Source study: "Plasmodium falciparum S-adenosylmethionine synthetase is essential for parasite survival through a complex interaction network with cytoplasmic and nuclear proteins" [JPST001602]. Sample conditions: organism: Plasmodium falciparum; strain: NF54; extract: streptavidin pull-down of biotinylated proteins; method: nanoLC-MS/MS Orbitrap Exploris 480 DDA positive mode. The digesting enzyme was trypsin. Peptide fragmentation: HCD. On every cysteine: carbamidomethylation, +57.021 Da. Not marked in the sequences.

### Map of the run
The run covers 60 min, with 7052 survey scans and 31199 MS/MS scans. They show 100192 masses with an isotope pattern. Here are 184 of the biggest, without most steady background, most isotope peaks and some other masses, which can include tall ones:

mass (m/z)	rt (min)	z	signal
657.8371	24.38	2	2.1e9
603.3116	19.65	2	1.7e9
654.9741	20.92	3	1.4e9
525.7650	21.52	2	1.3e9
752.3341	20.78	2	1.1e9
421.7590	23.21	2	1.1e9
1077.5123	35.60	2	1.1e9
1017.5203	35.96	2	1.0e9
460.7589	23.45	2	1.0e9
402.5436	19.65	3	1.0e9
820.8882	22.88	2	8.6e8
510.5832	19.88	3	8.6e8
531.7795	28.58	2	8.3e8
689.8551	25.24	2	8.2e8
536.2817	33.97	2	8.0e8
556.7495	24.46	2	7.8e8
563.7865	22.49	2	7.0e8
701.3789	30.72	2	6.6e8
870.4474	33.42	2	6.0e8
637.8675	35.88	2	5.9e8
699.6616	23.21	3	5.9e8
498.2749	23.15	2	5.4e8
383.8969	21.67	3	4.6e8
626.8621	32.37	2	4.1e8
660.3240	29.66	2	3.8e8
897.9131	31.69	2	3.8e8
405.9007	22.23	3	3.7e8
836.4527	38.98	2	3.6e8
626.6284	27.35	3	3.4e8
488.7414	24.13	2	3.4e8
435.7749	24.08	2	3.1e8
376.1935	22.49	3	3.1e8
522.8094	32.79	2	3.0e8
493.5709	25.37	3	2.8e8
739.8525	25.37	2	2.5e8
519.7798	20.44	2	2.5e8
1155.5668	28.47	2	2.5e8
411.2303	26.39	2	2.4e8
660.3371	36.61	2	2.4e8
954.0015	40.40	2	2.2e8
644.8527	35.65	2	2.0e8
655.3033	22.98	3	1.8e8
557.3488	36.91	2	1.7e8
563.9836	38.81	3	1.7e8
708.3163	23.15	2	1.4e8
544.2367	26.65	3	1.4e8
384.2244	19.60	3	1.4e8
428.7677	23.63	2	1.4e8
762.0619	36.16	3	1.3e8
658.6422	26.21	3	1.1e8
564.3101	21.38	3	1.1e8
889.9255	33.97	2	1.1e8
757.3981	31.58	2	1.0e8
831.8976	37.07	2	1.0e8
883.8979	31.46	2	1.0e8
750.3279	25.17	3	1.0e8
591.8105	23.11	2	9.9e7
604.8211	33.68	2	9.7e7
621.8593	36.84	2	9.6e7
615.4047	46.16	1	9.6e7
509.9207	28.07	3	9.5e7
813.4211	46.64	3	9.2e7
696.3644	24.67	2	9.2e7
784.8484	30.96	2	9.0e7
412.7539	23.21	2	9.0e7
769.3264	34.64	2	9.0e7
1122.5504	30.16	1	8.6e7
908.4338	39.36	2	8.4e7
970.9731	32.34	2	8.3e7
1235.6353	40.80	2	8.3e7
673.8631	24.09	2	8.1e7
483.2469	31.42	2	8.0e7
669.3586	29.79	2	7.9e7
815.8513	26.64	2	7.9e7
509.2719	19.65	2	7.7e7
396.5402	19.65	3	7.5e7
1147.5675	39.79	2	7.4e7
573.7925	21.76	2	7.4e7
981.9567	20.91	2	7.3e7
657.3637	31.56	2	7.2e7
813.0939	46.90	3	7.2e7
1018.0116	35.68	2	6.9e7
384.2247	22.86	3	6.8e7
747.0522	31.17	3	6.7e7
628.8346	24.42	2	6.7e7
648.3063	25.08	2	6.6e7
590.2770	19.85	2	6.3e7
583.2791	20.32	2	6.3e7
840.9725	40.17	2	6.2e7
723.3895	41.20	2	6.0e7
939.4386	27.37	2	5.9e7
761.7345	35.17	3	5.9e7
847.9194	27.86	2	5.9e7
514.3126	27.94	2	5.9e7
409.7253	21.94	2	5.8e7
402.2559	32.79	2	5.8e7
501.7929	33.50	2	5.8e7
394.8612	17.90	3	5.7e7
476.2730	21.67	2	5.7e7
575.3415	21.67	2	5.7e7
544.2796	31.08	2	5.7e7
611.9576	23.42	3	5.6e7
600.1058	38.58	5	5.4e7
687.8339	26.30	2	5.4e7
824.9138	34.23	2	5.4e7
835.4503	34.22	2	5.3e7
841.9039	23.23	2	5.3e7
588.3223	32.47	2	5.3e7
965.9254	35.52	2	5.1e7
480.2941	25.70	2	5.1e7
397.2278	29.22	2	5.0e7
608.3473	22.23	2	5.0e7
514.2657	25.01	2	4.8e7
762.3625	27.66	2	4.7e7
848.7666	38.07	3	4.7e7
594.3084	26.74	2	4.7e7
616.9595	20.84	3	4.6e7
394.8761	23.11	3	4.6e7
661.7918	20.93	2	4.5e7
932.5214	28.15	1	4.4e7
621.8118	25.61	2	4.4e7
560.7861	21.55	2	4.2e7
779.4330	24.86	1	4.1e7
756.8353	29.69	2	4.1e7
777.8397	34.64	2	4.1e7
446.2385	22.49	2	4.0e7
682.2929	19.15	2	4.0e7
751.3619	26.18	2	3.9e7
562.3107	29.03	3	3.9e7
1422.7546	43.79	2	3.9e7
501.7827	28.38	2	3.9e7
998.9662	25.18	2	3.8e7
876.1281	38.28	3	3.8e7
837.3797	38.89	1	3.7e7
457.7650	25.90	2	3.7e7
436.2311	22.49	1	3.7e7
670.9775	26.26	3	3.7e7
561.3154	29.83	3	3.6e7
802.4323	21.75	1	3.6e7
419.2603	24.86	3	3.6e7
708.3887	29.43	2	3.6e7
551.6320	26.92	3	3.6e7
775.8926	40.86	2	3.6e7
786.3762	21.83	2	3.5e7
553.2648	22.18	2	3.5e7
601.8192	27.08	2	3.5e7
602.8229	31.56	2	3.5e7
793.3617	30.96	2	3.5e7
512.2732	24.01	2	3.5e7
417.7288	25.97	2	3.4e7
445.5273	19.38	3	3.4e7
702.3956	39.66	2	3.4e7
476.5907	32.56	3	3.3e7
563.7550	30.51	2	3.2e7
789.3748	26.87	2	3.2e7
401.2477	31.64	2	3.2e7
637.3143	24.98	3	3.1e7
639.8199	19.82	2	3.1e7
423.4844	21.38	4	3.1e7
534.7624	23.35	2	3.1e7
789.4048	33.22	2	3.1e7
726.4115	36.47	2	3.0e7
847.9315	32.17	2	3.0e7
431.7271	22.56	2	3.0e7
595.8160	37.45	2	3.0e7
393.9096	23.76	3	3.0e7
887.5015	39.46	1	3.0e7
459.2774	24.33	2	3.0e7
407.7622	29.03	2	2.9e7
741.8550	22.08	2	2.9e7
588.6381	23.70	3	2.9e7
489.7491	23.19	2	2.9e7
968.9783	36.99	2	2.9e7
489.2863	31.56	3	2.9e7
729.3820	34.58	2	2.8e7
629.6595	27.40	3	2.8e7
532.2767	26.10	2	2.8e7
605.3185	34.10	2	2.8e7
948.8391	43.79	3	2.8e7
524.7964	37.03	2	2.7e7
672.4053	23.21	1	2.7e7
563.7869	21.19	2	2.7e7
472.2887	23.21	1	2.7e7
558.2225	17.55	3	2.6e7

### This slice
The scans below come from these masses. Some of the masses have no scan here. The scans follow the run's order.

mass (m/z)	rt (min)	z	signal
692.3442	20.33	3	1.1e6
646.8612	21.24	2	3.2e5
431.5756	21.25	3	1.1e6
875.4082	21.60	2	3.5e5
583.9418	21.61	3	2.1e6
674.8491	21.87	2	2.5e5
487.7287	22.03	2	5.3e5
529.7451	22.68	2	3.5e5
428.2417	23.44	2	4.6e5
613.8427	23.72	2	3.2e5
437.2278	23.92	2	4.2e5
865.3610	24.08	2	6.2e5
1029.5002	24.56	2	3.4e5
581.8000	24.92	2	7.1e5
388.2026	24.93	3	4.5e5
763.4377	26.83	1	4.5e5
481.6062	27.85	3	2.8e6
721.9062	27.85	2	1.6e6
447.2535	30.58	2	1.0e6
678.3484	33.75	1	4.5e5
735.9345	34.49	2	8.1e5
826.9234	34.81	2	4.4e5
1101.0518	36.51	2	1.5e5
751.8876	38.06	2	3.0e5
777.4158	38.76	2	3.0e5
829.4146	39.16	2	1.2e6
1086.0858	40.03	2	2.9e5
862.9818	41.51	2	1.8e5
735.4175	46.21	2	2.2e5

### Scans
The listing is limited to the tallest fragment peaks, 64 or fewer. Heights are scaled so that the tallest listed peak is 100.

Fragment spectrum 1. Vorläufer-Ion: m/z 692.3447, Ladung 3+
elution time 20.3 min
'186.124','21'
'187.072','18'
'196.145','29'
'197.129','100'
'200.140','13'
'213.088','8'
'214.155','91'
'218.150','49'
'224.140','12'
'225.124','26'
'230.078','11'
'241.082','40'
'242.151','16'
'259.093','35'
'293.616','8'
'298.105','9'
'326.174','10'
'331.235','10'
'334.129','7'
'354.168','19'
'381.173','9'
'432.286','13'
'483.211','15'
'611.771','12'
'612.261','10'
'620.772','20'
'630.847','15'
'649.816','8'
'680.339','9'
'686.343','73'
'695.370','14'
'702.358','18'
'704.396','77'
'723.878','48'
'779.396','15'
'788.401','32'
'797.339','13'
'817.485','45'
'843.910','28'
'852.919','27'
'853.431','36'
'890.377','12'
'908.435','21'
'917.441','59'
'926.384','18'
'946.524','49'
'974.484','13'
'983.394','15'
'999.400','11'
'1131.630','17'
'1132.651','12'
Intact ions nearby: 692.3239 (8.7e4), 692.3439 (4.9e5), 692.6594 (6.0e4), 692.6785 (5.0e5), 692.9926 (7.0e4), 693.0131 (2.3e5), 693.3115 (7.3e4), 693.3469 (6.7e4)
Peak annotations: [(218.150, "y2 +AK"), (331.235, "y3 +I"), (432.286, "y4 +T"), (704.396, "y7 +GSQ"), (817.485, "y8 +L"), (946.524, "y9 +E"), (1131.630, "y11 +GK"), (630.847, "y12++ +E"), (695.370, "y13++ +E"), (723.878, "y14++ +G"), (788.401, "y15++ +E"), (852.919, "y16++ +E"), (917.441, "y17++ +E"), (242.151, "b2 +QI"), (200.140, "y2-H2O"), (779.396, "y15-H2O++"), (843.910, "y16-H2O++"), (908.435, "y17-H2O++"), (224.140, "b2-H2O"), (225.124, "b2-NH3"), (354.168, "b3-NH3"), (483.211, "b4-NH3"), (797.339, "b7-H2O"), (926.384, "b8-H2O"), (983.394, "b9-H2O"), (620.772, "b11-H2O++"), (214.155, "a2"), (686.343, "p-H2O+++"), (186.124, "int(GK)"), (187.072, "int(EG)"), (241.082, "int(EE-H2O)"), (259.093, "int(EE)")]
Candidates, best first: {"QIEEEGEEGKELGSQTIAK": "99%"}

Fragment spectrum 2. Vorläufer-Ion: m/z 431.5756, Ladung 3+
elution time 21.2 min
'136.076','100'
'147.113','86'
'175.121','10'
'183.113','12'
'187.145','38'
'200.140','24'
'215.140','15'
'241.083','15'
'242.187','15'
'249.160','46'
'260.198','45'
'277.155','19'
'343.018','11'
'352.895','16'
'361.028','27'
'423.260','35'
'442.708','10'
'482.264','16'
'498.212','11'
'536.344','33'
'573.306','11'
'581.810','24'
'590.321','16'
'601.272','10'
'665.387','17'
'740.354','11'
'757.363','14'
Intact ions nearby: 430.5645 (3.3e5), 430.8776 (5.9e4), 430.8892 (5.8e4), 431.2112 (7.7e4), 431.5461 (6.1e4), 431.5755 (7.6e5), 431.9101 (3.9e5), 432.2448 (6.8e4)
Peak annotations: [(147.113, "y1 +K"), (260.198, "y2 +I"), (423.260, "y3 +Y"), (536.344, "y4 +I"), (665.387, "y5 +E"), (590.321, "y9++"), (242.187, "b2 +LK"), (757.363, "b6"), (581.810, "y9-NH3++"), (482.264, "b4-H2O"), (740.354, "b6-NH3"), (249.160, "int(IY-CO)"), (277.155, "int(IY)"), (136.076, "Imm-Y")]
Candidates, best first: {"LKEEQEIYIK": "99%"}

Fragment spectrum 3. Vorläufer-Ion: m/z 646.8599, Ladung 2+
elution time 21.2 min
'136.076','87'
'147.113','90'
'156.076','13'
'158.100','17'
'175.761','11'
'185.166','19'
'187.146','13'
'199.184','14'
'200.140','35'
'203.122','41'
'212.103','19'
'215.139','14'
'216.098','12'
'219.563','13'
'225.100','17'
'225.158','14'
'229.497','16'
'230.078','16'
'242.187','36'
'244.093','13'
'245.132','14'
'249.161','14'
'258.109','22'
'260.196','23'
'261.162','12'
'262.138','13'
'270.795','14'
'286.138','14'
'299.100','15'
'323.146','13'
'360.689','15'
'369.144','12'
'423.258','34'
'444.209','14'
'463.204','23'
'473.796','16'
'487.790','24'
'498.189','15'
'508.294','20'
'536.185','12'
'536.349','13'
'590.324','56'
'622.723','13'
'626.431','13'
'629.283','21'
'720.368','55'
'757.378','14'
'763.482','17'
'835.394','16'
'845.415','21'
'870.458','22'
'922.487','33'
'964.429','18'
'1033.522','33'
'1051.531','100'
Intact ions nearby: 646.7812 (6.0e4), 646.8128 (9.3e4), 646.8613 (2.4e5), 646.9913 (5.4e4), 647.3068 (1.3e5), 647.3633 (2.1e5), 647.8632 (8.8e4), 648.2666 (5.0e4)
Same neutral mass as scan 2, in a different charge state and at about the same time. Shared peaks include that scan's b2, b6, y1, y2, y3, y4 and y9++.
Peak annotations: [(147.113, "y1 +K"), (260.196, "y2 +I"), (423.258, "y3 +Y"), (536.349, "y4 +I"), (922.487, "y7 +EQE"), (1051.531, "y8 +E"), (590.324, "y9++ +K"), (242.187, "b2 +LK"), (757.378, "b6"), (870.458, "b7 +I"), (1033.522, "b8 +Y"), (225.158, "b2-NH3"), (258.109, "int(EQ)"), (136.076, "Imm-Y")]
Candidates, best first: {"LKEEQEIYIK": "99%"}

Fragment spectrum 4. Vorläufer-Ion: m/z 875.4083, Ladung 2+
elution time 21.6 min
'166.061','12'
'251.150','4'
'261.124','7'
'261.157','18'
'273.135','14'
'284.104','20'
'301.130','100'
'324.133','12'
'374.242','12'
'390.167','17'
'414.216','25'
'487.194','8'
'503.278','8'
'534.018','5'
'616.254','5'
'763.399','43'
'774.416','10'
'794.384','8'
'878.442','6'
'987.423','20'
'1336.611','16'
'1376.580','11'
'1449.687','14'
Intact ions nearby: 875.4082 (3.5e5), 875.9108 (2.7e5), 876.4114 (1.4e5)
Peak annotations: [(261.157, "y2 +NK"), (374.242, "y3 +I"), (503.278, "y4 +E"), (763.399, "y6 +PY"), (878.442, "y7 +D"), (1336.611, "y11"), (1449.687, "y12 +I"), (301.130, "b2 +YH"), (414.216, "b3 +I"), (987.423, "b8"), (1376.580, "b11 +PYE"), (273.135, "a2"), (251.150, "int(HI)"), (261.124, "int(PY)"), (390.167, "int(PYE)")]
Candidates, best first: {"YHINENTDPYEINK": "99%"}

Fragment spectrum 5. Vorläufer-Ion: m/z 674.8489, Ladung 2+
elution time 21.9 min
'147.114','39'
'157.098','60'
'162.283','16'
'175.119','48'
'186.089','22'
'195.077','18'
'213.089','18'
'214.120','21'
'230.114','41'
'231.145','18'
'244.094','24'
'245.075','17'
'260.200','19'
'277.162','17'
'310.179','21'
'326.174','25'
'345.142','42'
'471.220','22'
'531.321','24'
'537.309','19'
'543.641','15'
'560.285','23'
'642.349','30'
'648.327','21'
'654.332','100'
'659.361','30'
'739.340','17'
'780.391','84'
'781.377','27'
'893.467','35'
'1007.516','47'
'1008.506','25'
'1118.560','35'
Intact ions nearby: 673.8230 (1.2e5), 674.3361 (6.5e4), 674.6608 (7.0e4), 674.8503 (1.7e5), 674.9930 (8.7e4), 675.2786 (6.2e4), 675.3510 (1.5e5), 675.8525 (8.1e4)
Peak annotations: [(147.114, "y1 +K"), (310.179, "y2 +Y"), (537.309, "y4 +NI"), (780.391, "y6 +NE"), (893.467, "y7 +I"), (1007.516, "y8 +N"), (157.098, "b2 +GV"), (214.120, "b3 +G"), (648.327, "y5-H2O"), (1118.560, "y9-NH3"), (471.220, "int(NINE)")]
Candidates, best first: {"GVGQNINENIYK": "99%"}

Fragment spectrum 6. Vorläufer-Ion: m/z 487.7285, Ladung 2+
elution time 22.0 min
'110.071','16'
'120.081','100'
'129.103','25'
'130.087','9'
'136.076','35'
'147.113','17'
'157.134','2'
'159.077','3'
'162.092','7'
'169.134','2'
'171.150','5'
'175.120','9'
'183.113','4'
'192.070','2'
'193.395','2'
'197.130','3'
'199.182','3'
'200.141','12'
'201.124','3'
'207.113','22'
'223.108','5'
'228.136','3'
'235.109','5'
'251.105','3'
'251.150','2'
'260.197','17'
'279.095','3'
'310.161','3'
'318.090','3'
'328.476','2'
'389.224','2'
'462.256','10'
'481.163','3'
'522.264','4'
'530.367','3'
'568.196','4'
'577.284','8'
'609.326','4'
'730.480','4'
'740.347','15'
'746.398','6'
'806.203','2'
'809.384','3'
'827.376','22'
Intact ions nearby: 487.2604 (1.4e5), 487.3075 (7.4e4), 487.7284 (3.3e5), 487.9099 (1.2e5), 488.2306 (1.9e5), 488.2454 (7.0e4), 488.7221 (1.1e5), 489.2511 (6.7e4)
Peak annotations: [(147.113, "y1 +K"), (260.197, "y2 +L"), (462.256, "y4 +SD"), (577.284, "y5 +D"), (740.347, "y6 +Y"), (827.376, "y7 +S"), (235.109, "b2 +FS"), (129.103, "y1-H2O"), (130.087, "y1-NH3"), (207.113, "a2"), (223.108, "int(SY-CO)"), (251.105, "int(SY)"), (120.081, "Imm-F"), (136.076, "Imm-Y")]
Candidates, best first: {"FSYDSDLK": "99%"}

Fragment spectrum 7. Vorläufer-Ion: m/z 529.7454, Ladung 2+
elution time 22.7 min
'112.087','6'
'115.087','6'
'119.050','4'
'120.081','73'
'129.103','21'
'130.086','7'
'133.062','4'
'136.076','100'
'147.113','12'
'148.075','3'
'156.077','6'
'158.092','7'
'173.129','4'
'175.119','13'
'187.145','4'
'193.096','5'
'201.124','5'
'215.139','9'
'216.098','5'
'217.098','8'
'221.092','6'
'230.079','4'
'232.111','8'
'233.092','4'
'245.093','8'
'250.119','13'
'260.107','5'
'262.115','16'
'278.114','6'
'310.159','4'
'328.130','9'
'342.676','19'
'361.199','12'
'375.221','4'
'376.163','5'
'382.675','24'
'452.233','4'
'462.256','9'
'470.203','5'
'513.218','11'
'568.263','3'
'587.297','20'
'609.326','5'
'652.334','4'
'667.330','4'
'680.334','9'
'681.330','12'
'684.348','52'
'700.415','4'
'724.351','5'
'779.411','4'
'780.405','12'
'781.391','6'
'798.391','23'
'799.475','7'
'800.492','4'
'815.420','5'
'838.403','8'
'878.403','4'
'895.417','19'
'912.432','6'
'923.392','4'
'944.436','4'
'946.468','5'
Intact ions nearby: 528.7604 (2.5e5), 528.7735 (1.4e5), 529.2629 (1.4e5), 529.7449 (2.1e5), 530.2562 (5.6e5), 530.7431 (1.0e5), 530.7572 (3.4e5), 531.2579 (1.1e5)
Peak annotations: [(147.113, "y1 +K"), (375.221, "y3 +LD"), (462.256, "y4 +S"), (609.326, "y5 +F"), (724.351, "y6 +D"), (838.403, "y7 +N"), (895.417, "y8 +G"), (221.092, "b2 +YG"), (129.103, "y1-H2O"), (130.086, "y1-NH3"), (193.096, "a2"), (120.081, "Imm-F"), (136.076, "Imm-Y")]
Candidates, best first: {"YGNDFSLDK": "99%"}
Probable co-eluting peptide: FNNPPEWR, charge 2, m/z 530.26; its peaks: y1 175.119, y2 361.199, b3 376.163, y4 587.297, y5 684.348, y6 798.391, y7 912.432

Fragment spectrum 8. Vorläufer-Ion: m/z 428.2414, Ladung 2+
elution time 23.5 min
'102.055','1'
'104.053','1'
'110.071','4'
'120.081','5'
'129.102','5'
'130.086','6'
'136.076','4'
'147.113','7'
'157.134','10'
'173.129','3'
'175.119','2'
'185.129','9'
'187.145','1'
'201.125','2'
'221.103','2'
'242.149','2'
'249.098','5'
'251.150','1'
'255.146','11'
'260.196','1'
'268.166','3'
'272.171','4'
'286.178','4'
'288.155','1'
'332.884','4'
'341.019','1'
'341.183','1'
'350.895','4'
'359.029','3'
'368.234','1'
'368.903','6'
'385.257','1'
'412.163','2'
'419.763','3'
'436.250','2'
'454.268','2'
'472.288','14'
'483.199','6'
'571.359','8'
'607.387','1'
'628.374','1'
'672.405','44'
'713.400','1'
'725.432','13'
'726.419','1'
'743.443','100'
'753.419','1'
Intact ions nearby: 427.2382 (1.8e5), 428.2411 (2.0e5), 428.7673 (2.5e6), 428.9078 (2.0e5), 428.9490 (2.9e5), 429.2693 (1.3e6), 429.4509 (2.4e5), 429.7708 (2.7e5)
Peak annotations: [(147.113, "y1 +K"), (260.196, "y2 +I"), (607.387, "y5 +YAL"), (249.098, "b2 +(-17.03)-QH"), (412.163, "b3 +Y"), (483.199, "b4 +A"), (129.102, "y1-H2O"), (130.086, "y1-NH3"), (221.103, "a2"), (110.071, "Imm-H"), (136.076, "Imm-Y")]
Candidates, best first: {"(-17.03)-QHYALIK": "90%"}

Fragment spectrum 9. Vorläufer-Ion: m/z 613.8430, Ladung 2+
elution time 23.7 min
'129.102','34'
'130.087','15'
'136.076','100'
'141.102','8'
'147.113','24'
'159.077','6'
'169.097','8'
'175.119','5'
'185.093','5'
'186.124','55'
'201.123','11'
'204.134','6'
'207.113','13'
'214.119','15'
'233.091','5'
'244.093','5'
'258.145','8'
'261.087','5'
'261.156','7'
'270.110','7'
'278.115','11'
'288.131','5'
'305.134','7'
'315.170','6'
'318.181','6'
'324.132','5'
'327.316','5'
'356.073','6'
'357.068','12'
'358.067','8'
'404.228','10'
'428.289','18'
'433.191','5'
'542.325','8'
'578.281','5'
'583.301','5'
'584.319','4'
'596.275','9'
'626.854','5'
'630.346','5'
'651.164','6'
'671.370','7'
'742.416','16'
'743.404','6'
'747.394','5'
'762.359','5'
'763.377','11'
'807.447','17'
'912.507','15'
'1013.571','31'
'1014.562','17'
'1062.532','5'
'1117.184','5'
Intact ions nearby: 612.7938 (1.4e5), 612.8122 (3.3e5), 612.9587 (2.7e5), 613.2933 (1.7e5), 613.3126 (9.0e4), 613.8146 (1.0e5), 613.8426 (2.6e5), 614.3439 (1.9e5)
Peak annotations: [(147.113, "y1 +K"), (428.289, "y4 +PAL"), (542.325, "y5 +N"), (671.370, "y6 +E"), (742.416, "y7 +A"), (912.507, "y9 +GI"), (1013.571, "y10 +T"), (214.119, "b2 +NV"), (315.170, "b3 +T"), (129.102, "y1-H2O"), (130.087, "y1-NH3"), (186.124, "a2"), (258.145, "int(VTG)")]
Candidates, best first: {"NVTGIAENPALK": "99%"}

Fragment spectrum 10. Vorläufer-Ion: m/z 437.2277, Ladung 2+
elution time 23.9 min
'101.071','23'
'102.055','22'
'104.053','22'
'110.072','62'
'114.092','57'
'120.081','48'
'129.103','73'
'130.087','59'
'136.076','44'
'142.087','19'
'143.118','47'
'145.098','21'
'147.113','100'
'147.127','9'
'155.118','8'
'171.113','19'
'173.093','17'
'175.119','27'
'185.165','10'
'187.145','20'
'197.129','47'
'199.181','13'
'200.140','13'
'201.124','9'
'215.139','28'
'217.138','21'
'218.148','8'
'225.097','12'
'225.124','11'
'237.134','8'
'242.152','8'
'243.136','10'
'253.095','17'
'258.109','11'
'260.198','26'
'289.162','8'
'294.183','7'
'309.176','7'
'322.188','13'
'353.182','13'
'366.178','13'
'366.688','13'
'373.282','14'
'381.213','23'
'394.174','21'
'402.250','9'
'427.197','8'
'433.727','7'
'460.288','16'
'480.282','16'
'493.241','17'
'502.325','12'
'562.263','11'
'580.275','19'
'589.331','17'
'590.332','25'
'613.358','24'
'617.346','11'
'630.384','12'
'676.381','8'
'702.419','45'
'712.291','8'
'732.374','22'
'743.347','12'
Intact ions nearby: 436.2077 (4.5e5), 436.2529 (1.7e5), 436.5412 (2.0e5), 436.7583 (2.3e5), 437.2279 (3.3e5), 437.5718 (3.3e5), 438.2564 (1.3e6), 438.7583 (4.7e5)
Peak annotations: [(147.113, "y1 +K"), (294.183, "y2 +F"), (381.213, "y3 +S"), (480.282, "y4 +V"), (617.346, "y5 +H"), (309.176, "y5++"), (732.374, "y6 +D"), (366.688, "y6++"), (142.087, "b1 +(+42.01)-V"), (394.174, "b3 +DH"), (493.241, "b4 +V"), (580.275, "b5 +S"), (129.103, "y1-H2O"), (130.087, "y1-NH3"), (562.263, "b5-H2O"), (114.092, "a1"), (366.178, "a3"), (110.072, "Imm-H"), (120.081, "Imm-F")]
Candidates, best first: {"(+42.01)-VDHVSFK": "99%"}

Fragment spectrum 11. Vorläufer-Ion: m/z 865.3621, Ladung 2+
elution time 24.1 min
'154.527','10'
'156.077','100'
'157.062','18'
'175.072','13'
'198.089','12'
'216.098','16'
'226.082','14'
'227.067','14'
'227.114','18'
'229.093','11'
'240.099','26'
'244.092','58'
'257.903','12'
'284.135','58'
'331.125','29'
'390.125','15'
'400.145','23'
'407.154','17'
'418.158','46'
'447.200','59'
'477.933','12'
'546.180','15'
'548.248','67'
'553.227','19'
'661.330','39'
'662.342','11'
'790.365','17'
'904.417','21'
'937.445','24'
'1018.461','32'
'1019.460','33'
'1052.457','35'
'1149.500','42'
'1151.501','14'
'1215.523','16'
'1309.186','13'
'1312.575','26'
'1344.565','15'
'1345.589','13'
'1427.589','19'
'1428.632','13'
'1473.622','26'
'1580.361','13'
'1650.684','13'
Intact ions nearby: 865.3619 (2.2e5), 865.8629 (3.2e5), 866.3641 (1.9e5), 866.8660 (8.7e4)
Peak annotations: [(156.077, "y1 +H"), (227.114, "y2 +A"), (284.135, "y3 +G"), (447.200, "y4 +Y"), (548.248, "y5 +T"), (661.330, "y6 +L"), (904.417, "y8 +NE"), (1018.461, "y9 +N"), (1149.500, "y10 +M"), (1312.575, "y11 +Y"), (1427.589, "y12 +D"), (175.072, "b2 +SS"), (418.158, "b4 +QD"), (157.062, "b2-H2O"), (400.145, "b4-H2O"), (198.089, "int(SQ-H2O)"), (216.098, "int(SQ)"), (229.093, "int(NN)"), (244.092, "int(QD)"), (331.125, "int(SQD)"), (407.154, "int(QDY)"), (1019.460, "y9 iso1")]
Candidates, best first: {"SSQDYMNNELTYGAH": "99%"}

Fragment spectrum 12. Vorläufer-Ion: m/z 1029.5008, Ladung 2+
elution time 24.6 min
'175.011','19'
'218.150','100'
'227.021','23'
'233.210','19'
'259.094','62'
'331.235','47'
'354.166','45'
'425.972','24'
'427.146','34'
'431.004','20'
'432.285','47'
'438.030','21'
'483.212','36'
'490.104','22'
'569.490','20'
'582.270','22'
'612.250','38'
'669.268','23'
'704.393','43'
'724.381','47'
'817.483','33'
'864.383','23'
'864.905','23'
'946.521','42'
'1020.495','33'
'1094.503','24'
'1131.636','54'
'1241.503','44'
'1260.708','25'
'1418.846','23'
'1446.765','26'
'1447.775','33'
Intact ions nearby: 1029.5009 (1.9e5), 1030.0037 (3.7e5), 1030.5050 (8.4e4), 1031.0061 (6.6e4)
Against scan 1, the neutral mass is about 17.03 Da lighter. The peaks in common include scan 1's y2, y3, y4, y7, y8, y9 and y11.
Peak annotations: [(218.150, "y2 +AK"), (331.235, "y3 +I"), (432.285, "y4 +T"), (704.393, "y7 +GSQ"), (817.483, "y8 +L"), (946.521, "y9 +E"), (1131.636, "y11 +GK"), (354.166, "b3 +(-17.03)-QIE"), (483.212, "b4 +E"), (612.250, "b5 +E"), (669.268, "b6 +G"), (1241.503, "b11"), (864.383, "b16++"), (1020.495, "p-H2O++"), (259.094, "int(EE)")]
Candidates, best first: {"(-17.03)-QIEEEGEEGKELGSQTIAK": "99%"}

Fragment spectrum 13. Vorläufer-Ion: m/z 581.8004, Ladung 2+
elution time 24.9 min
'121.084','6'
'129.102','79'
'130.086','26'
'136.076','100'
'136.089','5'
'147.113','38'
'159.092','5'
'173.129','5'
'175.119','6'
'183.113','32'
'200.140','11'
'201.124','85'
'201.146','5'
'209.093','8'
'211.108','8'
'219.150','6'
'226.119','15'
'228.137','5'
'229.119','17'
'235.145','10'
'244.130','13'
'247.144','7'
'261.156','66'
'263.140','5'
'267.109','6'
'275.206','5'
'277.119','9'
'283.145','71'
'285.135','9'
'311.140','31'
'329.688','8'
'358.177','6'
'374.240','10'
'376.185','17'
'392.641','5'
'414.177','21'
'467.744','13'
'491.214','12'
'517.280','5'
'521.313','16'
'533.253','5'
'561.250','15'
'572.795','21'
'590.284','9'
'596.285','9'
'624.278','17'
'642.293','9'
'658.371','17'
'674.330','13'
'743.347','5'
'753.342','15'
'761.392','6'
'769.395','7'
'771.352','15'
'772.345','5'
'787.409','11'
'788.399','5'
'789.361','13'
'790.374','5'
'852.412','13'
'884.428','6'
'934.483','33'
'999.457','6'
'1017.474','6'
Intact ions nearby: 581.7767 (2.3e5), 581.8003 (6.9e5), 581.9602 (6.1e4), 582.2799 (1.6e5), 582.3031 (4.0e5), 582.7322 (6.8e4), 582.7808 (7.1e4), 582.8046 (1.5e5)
Peak annotations: [(147.113, "y1 +K"), (261.156, "y2 +N"), (374.240, "y3 +I"), (521.313, "y4 +F"), (658.371, "y5 +H"), (329.688, "y5++"), (787.409, "y6 +E"), (934.483, "y7 +F"), (467.744, "y7++"), (517.280, "y8++ +V"), (229.119, "b2 +EV"), (376.185, "b3 +F"), (642.293, "b5 +EH"), (789.361, "b6 +F"), (129.102, "y1-H2O"), (130.086, "y1-NH3"), (244.130, "y2-NH3"), (769.395, "y6-H2O"), (211.108, "b2-H2O"), (358.177, "b3-H2O"), (624.278, "b5-H2O"), (771.352, "b6-H2O"), (884.428, "b7-H2O"), (999.457, "b8-NH3"), (201.124, "a2"), (572.795, "p-H2O++"), (200.140, "int(IN-CO)"), (219.150, "int(VF-CO)"), (228.137, "int(IN)"), (247.144, "int(VF)"), (267.109, "int(EH)"), (277.119, "int(FE)"), (285.135, "int(HF)"), (414.177, "int(FEH)"), (561.250, "int(FEHF)")]
Candidates, best first: {"EVFEHFINK": "99%"}

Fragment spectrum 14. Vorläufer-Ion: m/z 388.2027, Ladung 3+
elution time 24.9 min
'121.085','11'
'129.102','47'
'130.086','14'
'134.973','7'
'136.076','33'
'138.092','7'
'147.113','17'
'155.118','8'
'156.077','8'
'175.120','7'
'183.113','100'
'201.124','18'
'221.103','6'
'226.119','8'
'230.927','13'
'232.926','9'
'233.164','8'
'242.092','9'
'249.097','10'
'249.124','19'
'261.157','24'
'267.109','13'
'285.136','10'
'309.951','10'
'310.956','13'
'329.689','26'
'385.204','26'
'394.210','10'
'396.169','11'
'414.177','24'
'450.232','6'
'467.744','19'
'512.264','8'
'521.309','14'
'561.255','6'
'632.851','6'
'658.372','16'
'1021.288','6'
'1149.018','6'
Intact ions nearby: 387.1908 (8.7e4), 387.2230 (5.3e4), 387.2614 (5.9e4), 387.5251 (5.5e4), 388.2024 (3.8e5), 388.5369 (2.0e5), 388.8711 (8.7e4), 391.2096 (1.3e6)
Same neutral mass as scan 13, in a different charge state and at about the same time. The peaks in common include that scan's y1, y2, y4, y5, y5++ and y7++.
Peak annotations: [(147.113, "y1 +K"), (261.157, "y2 +N"), (521.309, "y4 +FI"), (658.372, "y5 +H"), (329.689, "y5++"), (394.210, "y6++ +E"), (467.744, "y7++ +F"), (129.102, "y1-H2O"), (130.086, "y1-NH3"), (385.204, "y6-H2O++"), (201.124, "a2"), (396.169, "int(FEH-H2O)"), (414.177, "int(FEH)"), (512.264, "int(HFIN)")]
Candidates, best first: {"EVFEHFINK": "99%"}

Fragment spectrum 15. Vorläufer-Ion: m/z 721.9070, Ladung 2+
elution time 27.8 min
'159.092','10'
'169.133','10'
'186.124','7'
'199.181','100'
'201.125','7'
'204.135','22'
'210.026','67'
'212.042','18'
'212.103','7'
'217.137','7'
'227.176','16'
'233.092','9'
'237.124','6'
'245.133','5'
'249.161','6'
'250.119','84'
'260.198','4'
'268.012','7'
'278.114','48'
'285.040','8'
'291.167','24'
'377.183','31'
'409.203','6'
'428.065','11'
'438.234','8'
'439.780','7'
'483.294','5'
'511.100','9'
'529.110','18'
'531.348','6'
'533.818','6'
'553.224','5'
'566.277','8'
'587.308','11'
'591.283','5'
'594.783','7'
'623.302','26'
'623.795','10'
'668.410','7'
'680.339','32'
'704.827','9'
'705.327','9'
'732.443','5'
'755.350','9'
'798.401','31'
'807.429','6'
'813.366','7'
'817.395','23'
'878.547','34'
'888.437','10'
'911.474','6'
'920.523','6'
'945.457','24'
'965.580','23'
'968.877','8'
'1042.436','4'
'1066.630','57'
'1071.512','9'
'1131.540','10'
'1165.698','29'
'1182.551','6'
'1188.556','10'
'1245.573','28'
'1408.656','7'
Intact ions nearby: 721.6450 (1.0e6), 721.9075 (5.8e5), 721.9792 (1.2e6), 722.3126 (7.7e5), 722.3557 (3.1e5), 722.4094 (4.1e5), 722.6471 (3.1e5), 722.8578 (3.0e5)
Peak annotations: [(260.198, "y2 +IK"), (531.348, "y5 +ASL"), (668.410, "y6 +H"), (878.547, "y8 +PL"), (439.780, "y8++"), (965.580, "y9 +S"), (483.294, "y9++"), (1066.630, "y10 +T"), (533.818, "y10++"), (1165.698, "y11 +V"), (278.114, "b2 +NY"), (377.183, "b3 +V"), (250.119, "a2")]
Candidates, best first: {"NYVTSPLHASLIK": "99%"}

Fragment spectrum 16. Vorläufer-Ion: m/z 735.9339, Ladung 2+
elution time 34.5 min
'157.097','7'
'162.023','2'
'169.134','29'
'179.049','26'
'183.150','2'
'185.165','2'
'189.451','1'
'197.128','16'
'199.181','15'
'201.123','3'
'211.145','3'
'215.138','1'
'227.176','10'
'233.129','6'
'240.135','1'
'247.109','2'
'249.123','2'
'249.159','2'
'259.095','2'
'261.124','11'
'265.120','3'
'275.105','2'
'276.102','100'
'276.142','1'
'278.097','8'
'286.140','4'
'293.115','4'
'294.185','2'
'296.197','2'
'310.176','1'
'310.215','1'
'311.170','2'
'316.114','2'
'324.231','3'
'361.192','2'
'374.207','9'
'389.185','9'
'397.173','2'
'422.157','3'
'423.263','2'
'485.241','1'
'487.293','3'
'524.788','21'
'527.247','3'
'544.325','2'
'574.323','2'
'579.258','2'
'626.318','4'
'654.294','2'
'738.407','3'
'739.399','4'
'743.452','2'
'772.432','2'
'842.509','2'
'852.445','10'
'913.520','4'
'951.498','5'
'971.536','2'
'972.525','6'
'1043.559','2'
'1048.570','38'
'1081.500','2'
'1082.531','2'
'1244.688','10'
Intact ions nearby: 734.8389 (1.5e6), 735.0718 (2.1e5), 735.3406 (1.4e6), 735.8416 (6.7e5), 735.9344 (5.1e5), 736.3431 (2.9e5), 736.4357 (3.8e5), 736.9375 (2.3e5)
Peak annotations: [(310.176, "y2 +YK"), (423.263, "y3 +L"), (738.407, "y6 +SEV"), (852.445, "y7 +N"), (951.498, "y8 +V"), (1048.570, "y9 +P"), (524.788, "y9++"), (574.323, "y10++ +V"), (1244.688, "y11 +P"), (227.176, "b2 +IL"), (324.231, "b3 +P"), (361.192, "y6-NH3++"), (199.181, "a2"), (296.197, "int(VPV)"), (310.215, "int(LPV)"), (311.170, "int(PVN)"), (527.247, "int(PVNSE)"), (626.318, "int(PVNSEV)")]
Candidates, best first: {"ILPVPVNSEVLYK": "99%"}

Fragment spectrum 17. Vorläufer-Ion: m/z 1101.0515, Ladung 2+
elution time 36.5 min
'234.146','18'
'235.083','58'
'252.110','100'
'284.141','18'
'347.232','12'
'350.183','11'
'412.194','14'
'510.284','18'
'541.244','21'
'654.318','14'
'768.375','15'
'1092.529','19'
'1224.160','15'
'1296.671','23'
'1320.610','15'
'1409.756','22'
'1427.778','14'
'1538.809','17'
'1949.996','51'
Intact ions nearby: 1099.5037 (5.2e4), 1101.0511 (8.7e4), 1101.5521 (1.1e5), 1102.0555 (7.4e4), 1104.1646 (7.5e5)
Peak annotations: [(234.146, "y2 +SK"), (347.232, "y3 +L"), (510.284, "y4 +Y"), (768.375, "y6 +EE"), (1296.671, "y11"), (1409.756, "y12 +I"), (1538.809, "y13 +E"), (1949.996, "y16 +PWQ"), (252.110, "b2 +NH"), (1320.610, "b11"), (235.083, "b2-NH3"), (1092.529, "p-NH3++"), (284.141, "int(PW)"), (541.244, "int(PWQE)")]
Candidates, best first: {"NHPWQEISSLQLEEYLSK": "99%"}

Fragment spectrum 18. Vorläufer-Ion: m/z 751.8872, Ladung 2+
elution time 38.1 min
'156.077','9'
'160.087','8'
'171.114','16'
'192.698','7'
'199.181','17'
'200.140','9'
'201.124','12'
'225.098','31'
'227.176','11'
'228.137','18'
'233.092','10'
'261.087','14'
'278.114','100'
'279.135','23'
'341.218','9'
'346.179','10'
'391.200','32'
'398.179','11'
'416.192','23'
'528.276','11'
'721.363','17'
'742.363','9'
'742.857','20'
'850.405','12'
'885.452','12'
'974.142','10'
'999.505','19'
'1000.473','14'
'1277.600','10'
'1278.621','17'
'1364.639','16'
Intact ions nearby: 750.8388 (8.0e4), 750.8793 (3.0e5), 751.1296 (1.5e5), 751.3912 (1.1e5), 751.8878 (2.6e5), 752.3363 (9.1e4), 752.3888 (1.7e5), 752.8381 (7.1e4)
Peak annotations: [(279.135, "y2 +PY"), (416.192, "y3 +H"), (885.452, "y7"), (999.505, "y8 +N"), (278.114, "b2 +YN"), (391.200, "b3 +L"), (261.087, "b2-NH3"), (199.181, "int(LL-CO)"), (200.140, "int(NL-CO)"), (227.176, "int(LL)"), (228.137, "int(NL)"), (341.218, "int(NLL)")]
Candidates, best first: {"YNLLNLQDIHPY": "99%"}

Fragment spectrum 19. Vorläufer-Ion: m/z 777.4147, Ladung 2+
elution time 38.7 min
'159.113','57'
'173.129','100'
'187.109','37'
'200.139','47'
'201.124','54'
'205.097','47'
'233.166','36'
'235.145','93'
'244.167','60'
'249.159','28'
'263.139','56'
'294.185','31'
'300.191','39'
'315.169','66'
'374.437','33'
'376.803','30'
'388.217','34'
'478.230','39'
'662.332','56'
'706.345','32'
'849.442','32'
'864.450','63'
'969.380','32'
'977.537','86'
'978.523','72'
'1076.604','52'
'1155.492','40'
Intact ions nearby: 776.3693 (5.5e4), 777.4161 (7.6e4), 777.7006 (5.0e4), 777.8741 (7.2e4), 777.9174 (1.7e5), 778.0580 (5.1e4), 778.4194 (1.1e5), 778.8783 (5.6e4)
Peak annotations: [(294.185, "y2 +FK"), (864.450, "y8"), (977.537, "y9 +L"), (1076.604, "y10 +V"), (201.124, "b2 +SL"), (315.169, "b3 +N"), (478.230, "b4 +Y"), (173.129, "a2")]
Candidates, best first: {"SLNYVLGLEGVDFK": "90%"}

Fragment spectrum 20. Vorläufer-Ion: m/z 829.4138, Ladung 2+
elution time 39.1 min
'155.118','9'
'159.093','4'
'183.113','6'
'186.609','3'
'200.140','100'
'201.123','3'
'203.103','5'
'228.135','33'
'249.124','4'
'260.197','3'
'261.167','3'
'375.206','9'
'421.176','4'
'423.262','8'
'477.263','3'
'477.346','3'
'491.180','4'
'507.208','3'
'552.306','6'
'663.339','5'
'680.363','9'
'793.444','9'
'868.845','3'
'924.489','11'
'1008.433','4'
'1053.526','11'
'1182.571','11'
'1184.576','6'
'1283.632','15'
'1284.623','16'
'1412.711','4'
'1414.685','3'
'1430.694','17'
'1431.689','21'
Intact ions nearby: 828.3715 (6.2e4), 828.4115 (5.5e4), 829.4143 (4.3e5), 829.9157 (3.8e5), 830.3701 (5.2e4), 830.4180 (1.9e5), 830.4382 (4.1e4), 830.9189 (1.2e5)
Peak annotations: [(260.197, "y2 +IK"), (423.262, "y3 +Y"), (552.306, "y4 +E"), (680.363, "y5 +Q"), (793.444, "y6 +I"), (924.489, "y7 +M"), (1053.526, "y8 +E"), (1182.571, "y9 +E"), (1283.632, "y10 +T"), (1430.694, "y11 +F"), (228.135, "b2 +NI"), (375.206, "b3 +F"), (663.339, "y5-NH3"), (200.140, "a2"), (249.124, "int(FT)"), (421.176, "int(QEY)"), (491.180, "int(TEEM)"), (507.208, "int(FTEE)"), (1431.689, "y11 iso1")]
Candidates, best first: {"NIFTEEMIQEYIK": "99%"}

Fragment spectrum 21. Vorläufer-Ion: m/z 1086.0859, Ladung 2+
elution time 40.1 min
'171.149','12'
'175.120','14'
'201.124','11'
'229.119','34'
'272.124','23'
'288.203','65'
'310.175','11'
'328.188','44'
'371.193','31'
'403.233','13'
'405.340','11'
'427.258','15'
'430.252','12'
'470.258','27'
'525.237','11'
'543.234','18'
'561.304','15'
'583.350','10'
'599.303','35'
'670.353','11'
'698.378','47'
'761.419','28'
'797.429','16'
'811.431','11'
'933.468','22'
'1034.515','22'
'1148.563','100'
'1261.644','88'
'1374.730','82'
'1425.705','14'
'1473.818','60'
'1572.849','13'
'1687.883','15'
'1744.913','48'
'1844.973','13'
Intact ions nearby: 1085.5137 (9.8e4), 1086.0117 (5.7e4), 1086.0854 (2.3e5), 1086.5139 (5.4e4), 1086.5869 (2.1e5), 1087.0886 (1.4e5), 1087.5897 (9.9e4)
Peak annotations: [(175.120, "y1 +R"), (288.203, "y2 +L"), (403.233, "y3 +D"), (561.304, "y5 +SA"), (761.419, "y7 +SI"), (933.468, "y9 +GD"), (1034.515, "y10 +T"), (1148.563, "y11 +N"), (1261.644, "y12 +I"), (1374.730, "y13 +L"), (1473.818, "y14 +V"), (1572.849, "y15 +V"), (1687.883, "y16 +D"), (1744.913, "y17 +G"), (229.119, "b2 +EV"), (328.188, "b3 +V"), (427.258, "b4 +V"), (599.303, "b6 +GD"), (698.378, "b7 +V"), (310.175, "b3-H2O"), (201.124, "a2"), (272.124, "int(VGD)"), (371.193, "int(VVGD)")]
Candidates, best first: {"EVVVGDVVLINTGDSISADLR": "99%"}

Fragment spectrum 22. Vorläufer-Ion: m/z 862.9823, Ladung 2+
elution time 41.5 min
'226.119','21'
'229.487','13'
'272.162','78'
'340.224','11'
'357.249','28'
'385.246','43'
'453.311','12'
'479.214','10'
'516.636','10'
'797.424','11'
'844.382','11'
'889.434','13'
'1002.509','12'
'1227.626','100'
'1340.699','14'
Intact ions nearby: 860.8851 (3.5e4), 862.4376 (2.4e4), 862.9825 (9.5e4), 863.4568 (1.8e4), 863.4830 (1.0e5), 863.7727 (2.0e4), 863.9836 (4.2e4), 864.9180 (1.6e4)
Peak annotations: [(889.434, "y7"), (1002.509, "y8 +L"), (1227.626, "y10 +PQ"), (1340.699, "y11 +L"), (272.162, "b3 +TGL"), (385.246, "b4 +L"), (357.249, "a4"), (226.119, "int(PQ)"), (479.214, "int(LSYD)")]
Candidates, best first: {"TGLLLPQLSYDLTYK": "90%"}

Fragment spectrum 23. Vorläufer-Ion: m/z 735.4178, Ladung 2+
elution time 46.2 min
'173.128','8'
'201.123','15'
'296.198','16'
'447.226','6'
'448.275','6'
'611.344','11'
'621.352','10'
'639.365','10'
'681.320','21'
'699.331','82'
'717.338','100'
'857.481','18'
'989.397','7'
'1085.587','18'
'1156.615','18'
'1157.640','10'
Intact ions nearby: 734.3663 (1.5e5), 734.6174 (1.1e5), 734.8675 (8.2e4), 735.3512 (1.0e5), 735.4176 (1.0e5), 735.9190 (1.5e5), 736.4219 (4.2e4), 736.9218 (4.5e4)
Peak annotations: [(448.275, "y4"), (611.344, "y5 +Y"), (857.481, "y7 +FV"), (1085.587, "y9 +DI"), (1156.615, "y10 +A"), (201.123, "b2 +LS"), (296.198, "b3-H2O"), (173.128, "a2"), (447.226, "int(ADIF)")]
Candidates, best first: {"LSLADIFVYTSLK": "99%"}

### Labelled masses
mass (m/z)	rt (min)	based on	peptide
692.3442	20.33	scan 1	QIEEEGEEGKELGSQTIAK
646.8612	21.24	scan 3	LKEEQEIYIK
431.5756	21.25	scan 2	LKEEQEIYIK
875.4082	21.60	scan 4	YHINENTDPYEINK
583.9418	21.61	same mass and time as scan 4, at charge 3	YHINENTDPYEINK
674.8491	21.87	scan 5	GVGQNINENIYK
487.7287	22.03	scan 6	FSYDSDLK
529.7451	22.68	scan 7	YGNDFSLDK
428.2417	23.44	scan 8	(-17.03)-QHYALIK
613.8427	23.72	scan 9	NVTGIAENPALK
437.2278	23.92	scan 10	(+42.01)-VDHVSFK
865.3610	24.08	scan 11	SSQDYMNNELTYGAH
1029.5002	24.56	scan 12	(-17.03)-QIEEEGEEGKELGSQTIAK
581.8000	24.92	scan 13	EVFEHFINK
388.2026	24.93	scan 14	EVFEHFINK
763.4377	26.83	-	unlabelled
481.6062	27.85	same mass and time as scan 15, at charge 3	NYVTSPLHASLIK
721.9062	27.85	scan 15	NYVTSPLHASLIK
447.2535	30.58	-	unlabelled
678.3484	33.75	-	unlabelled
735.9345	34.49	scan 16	ILPVPVNSEVLYK
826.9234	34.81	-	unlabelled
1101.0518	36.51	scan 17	NHPWQEISSLQLEEYLSK
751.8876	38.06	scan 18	YNLLNLQDIHPY
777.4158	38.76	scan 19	SLNYVLGLEGVDFK
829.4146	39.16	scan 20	NIFTEEMIQEYIK
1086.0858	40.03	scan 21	EVVVGDVVLINTGDSISADLR
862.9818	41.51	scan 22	TGLLLPQLSYDLTYK
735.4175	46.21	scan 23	LSLADIFVYTSLK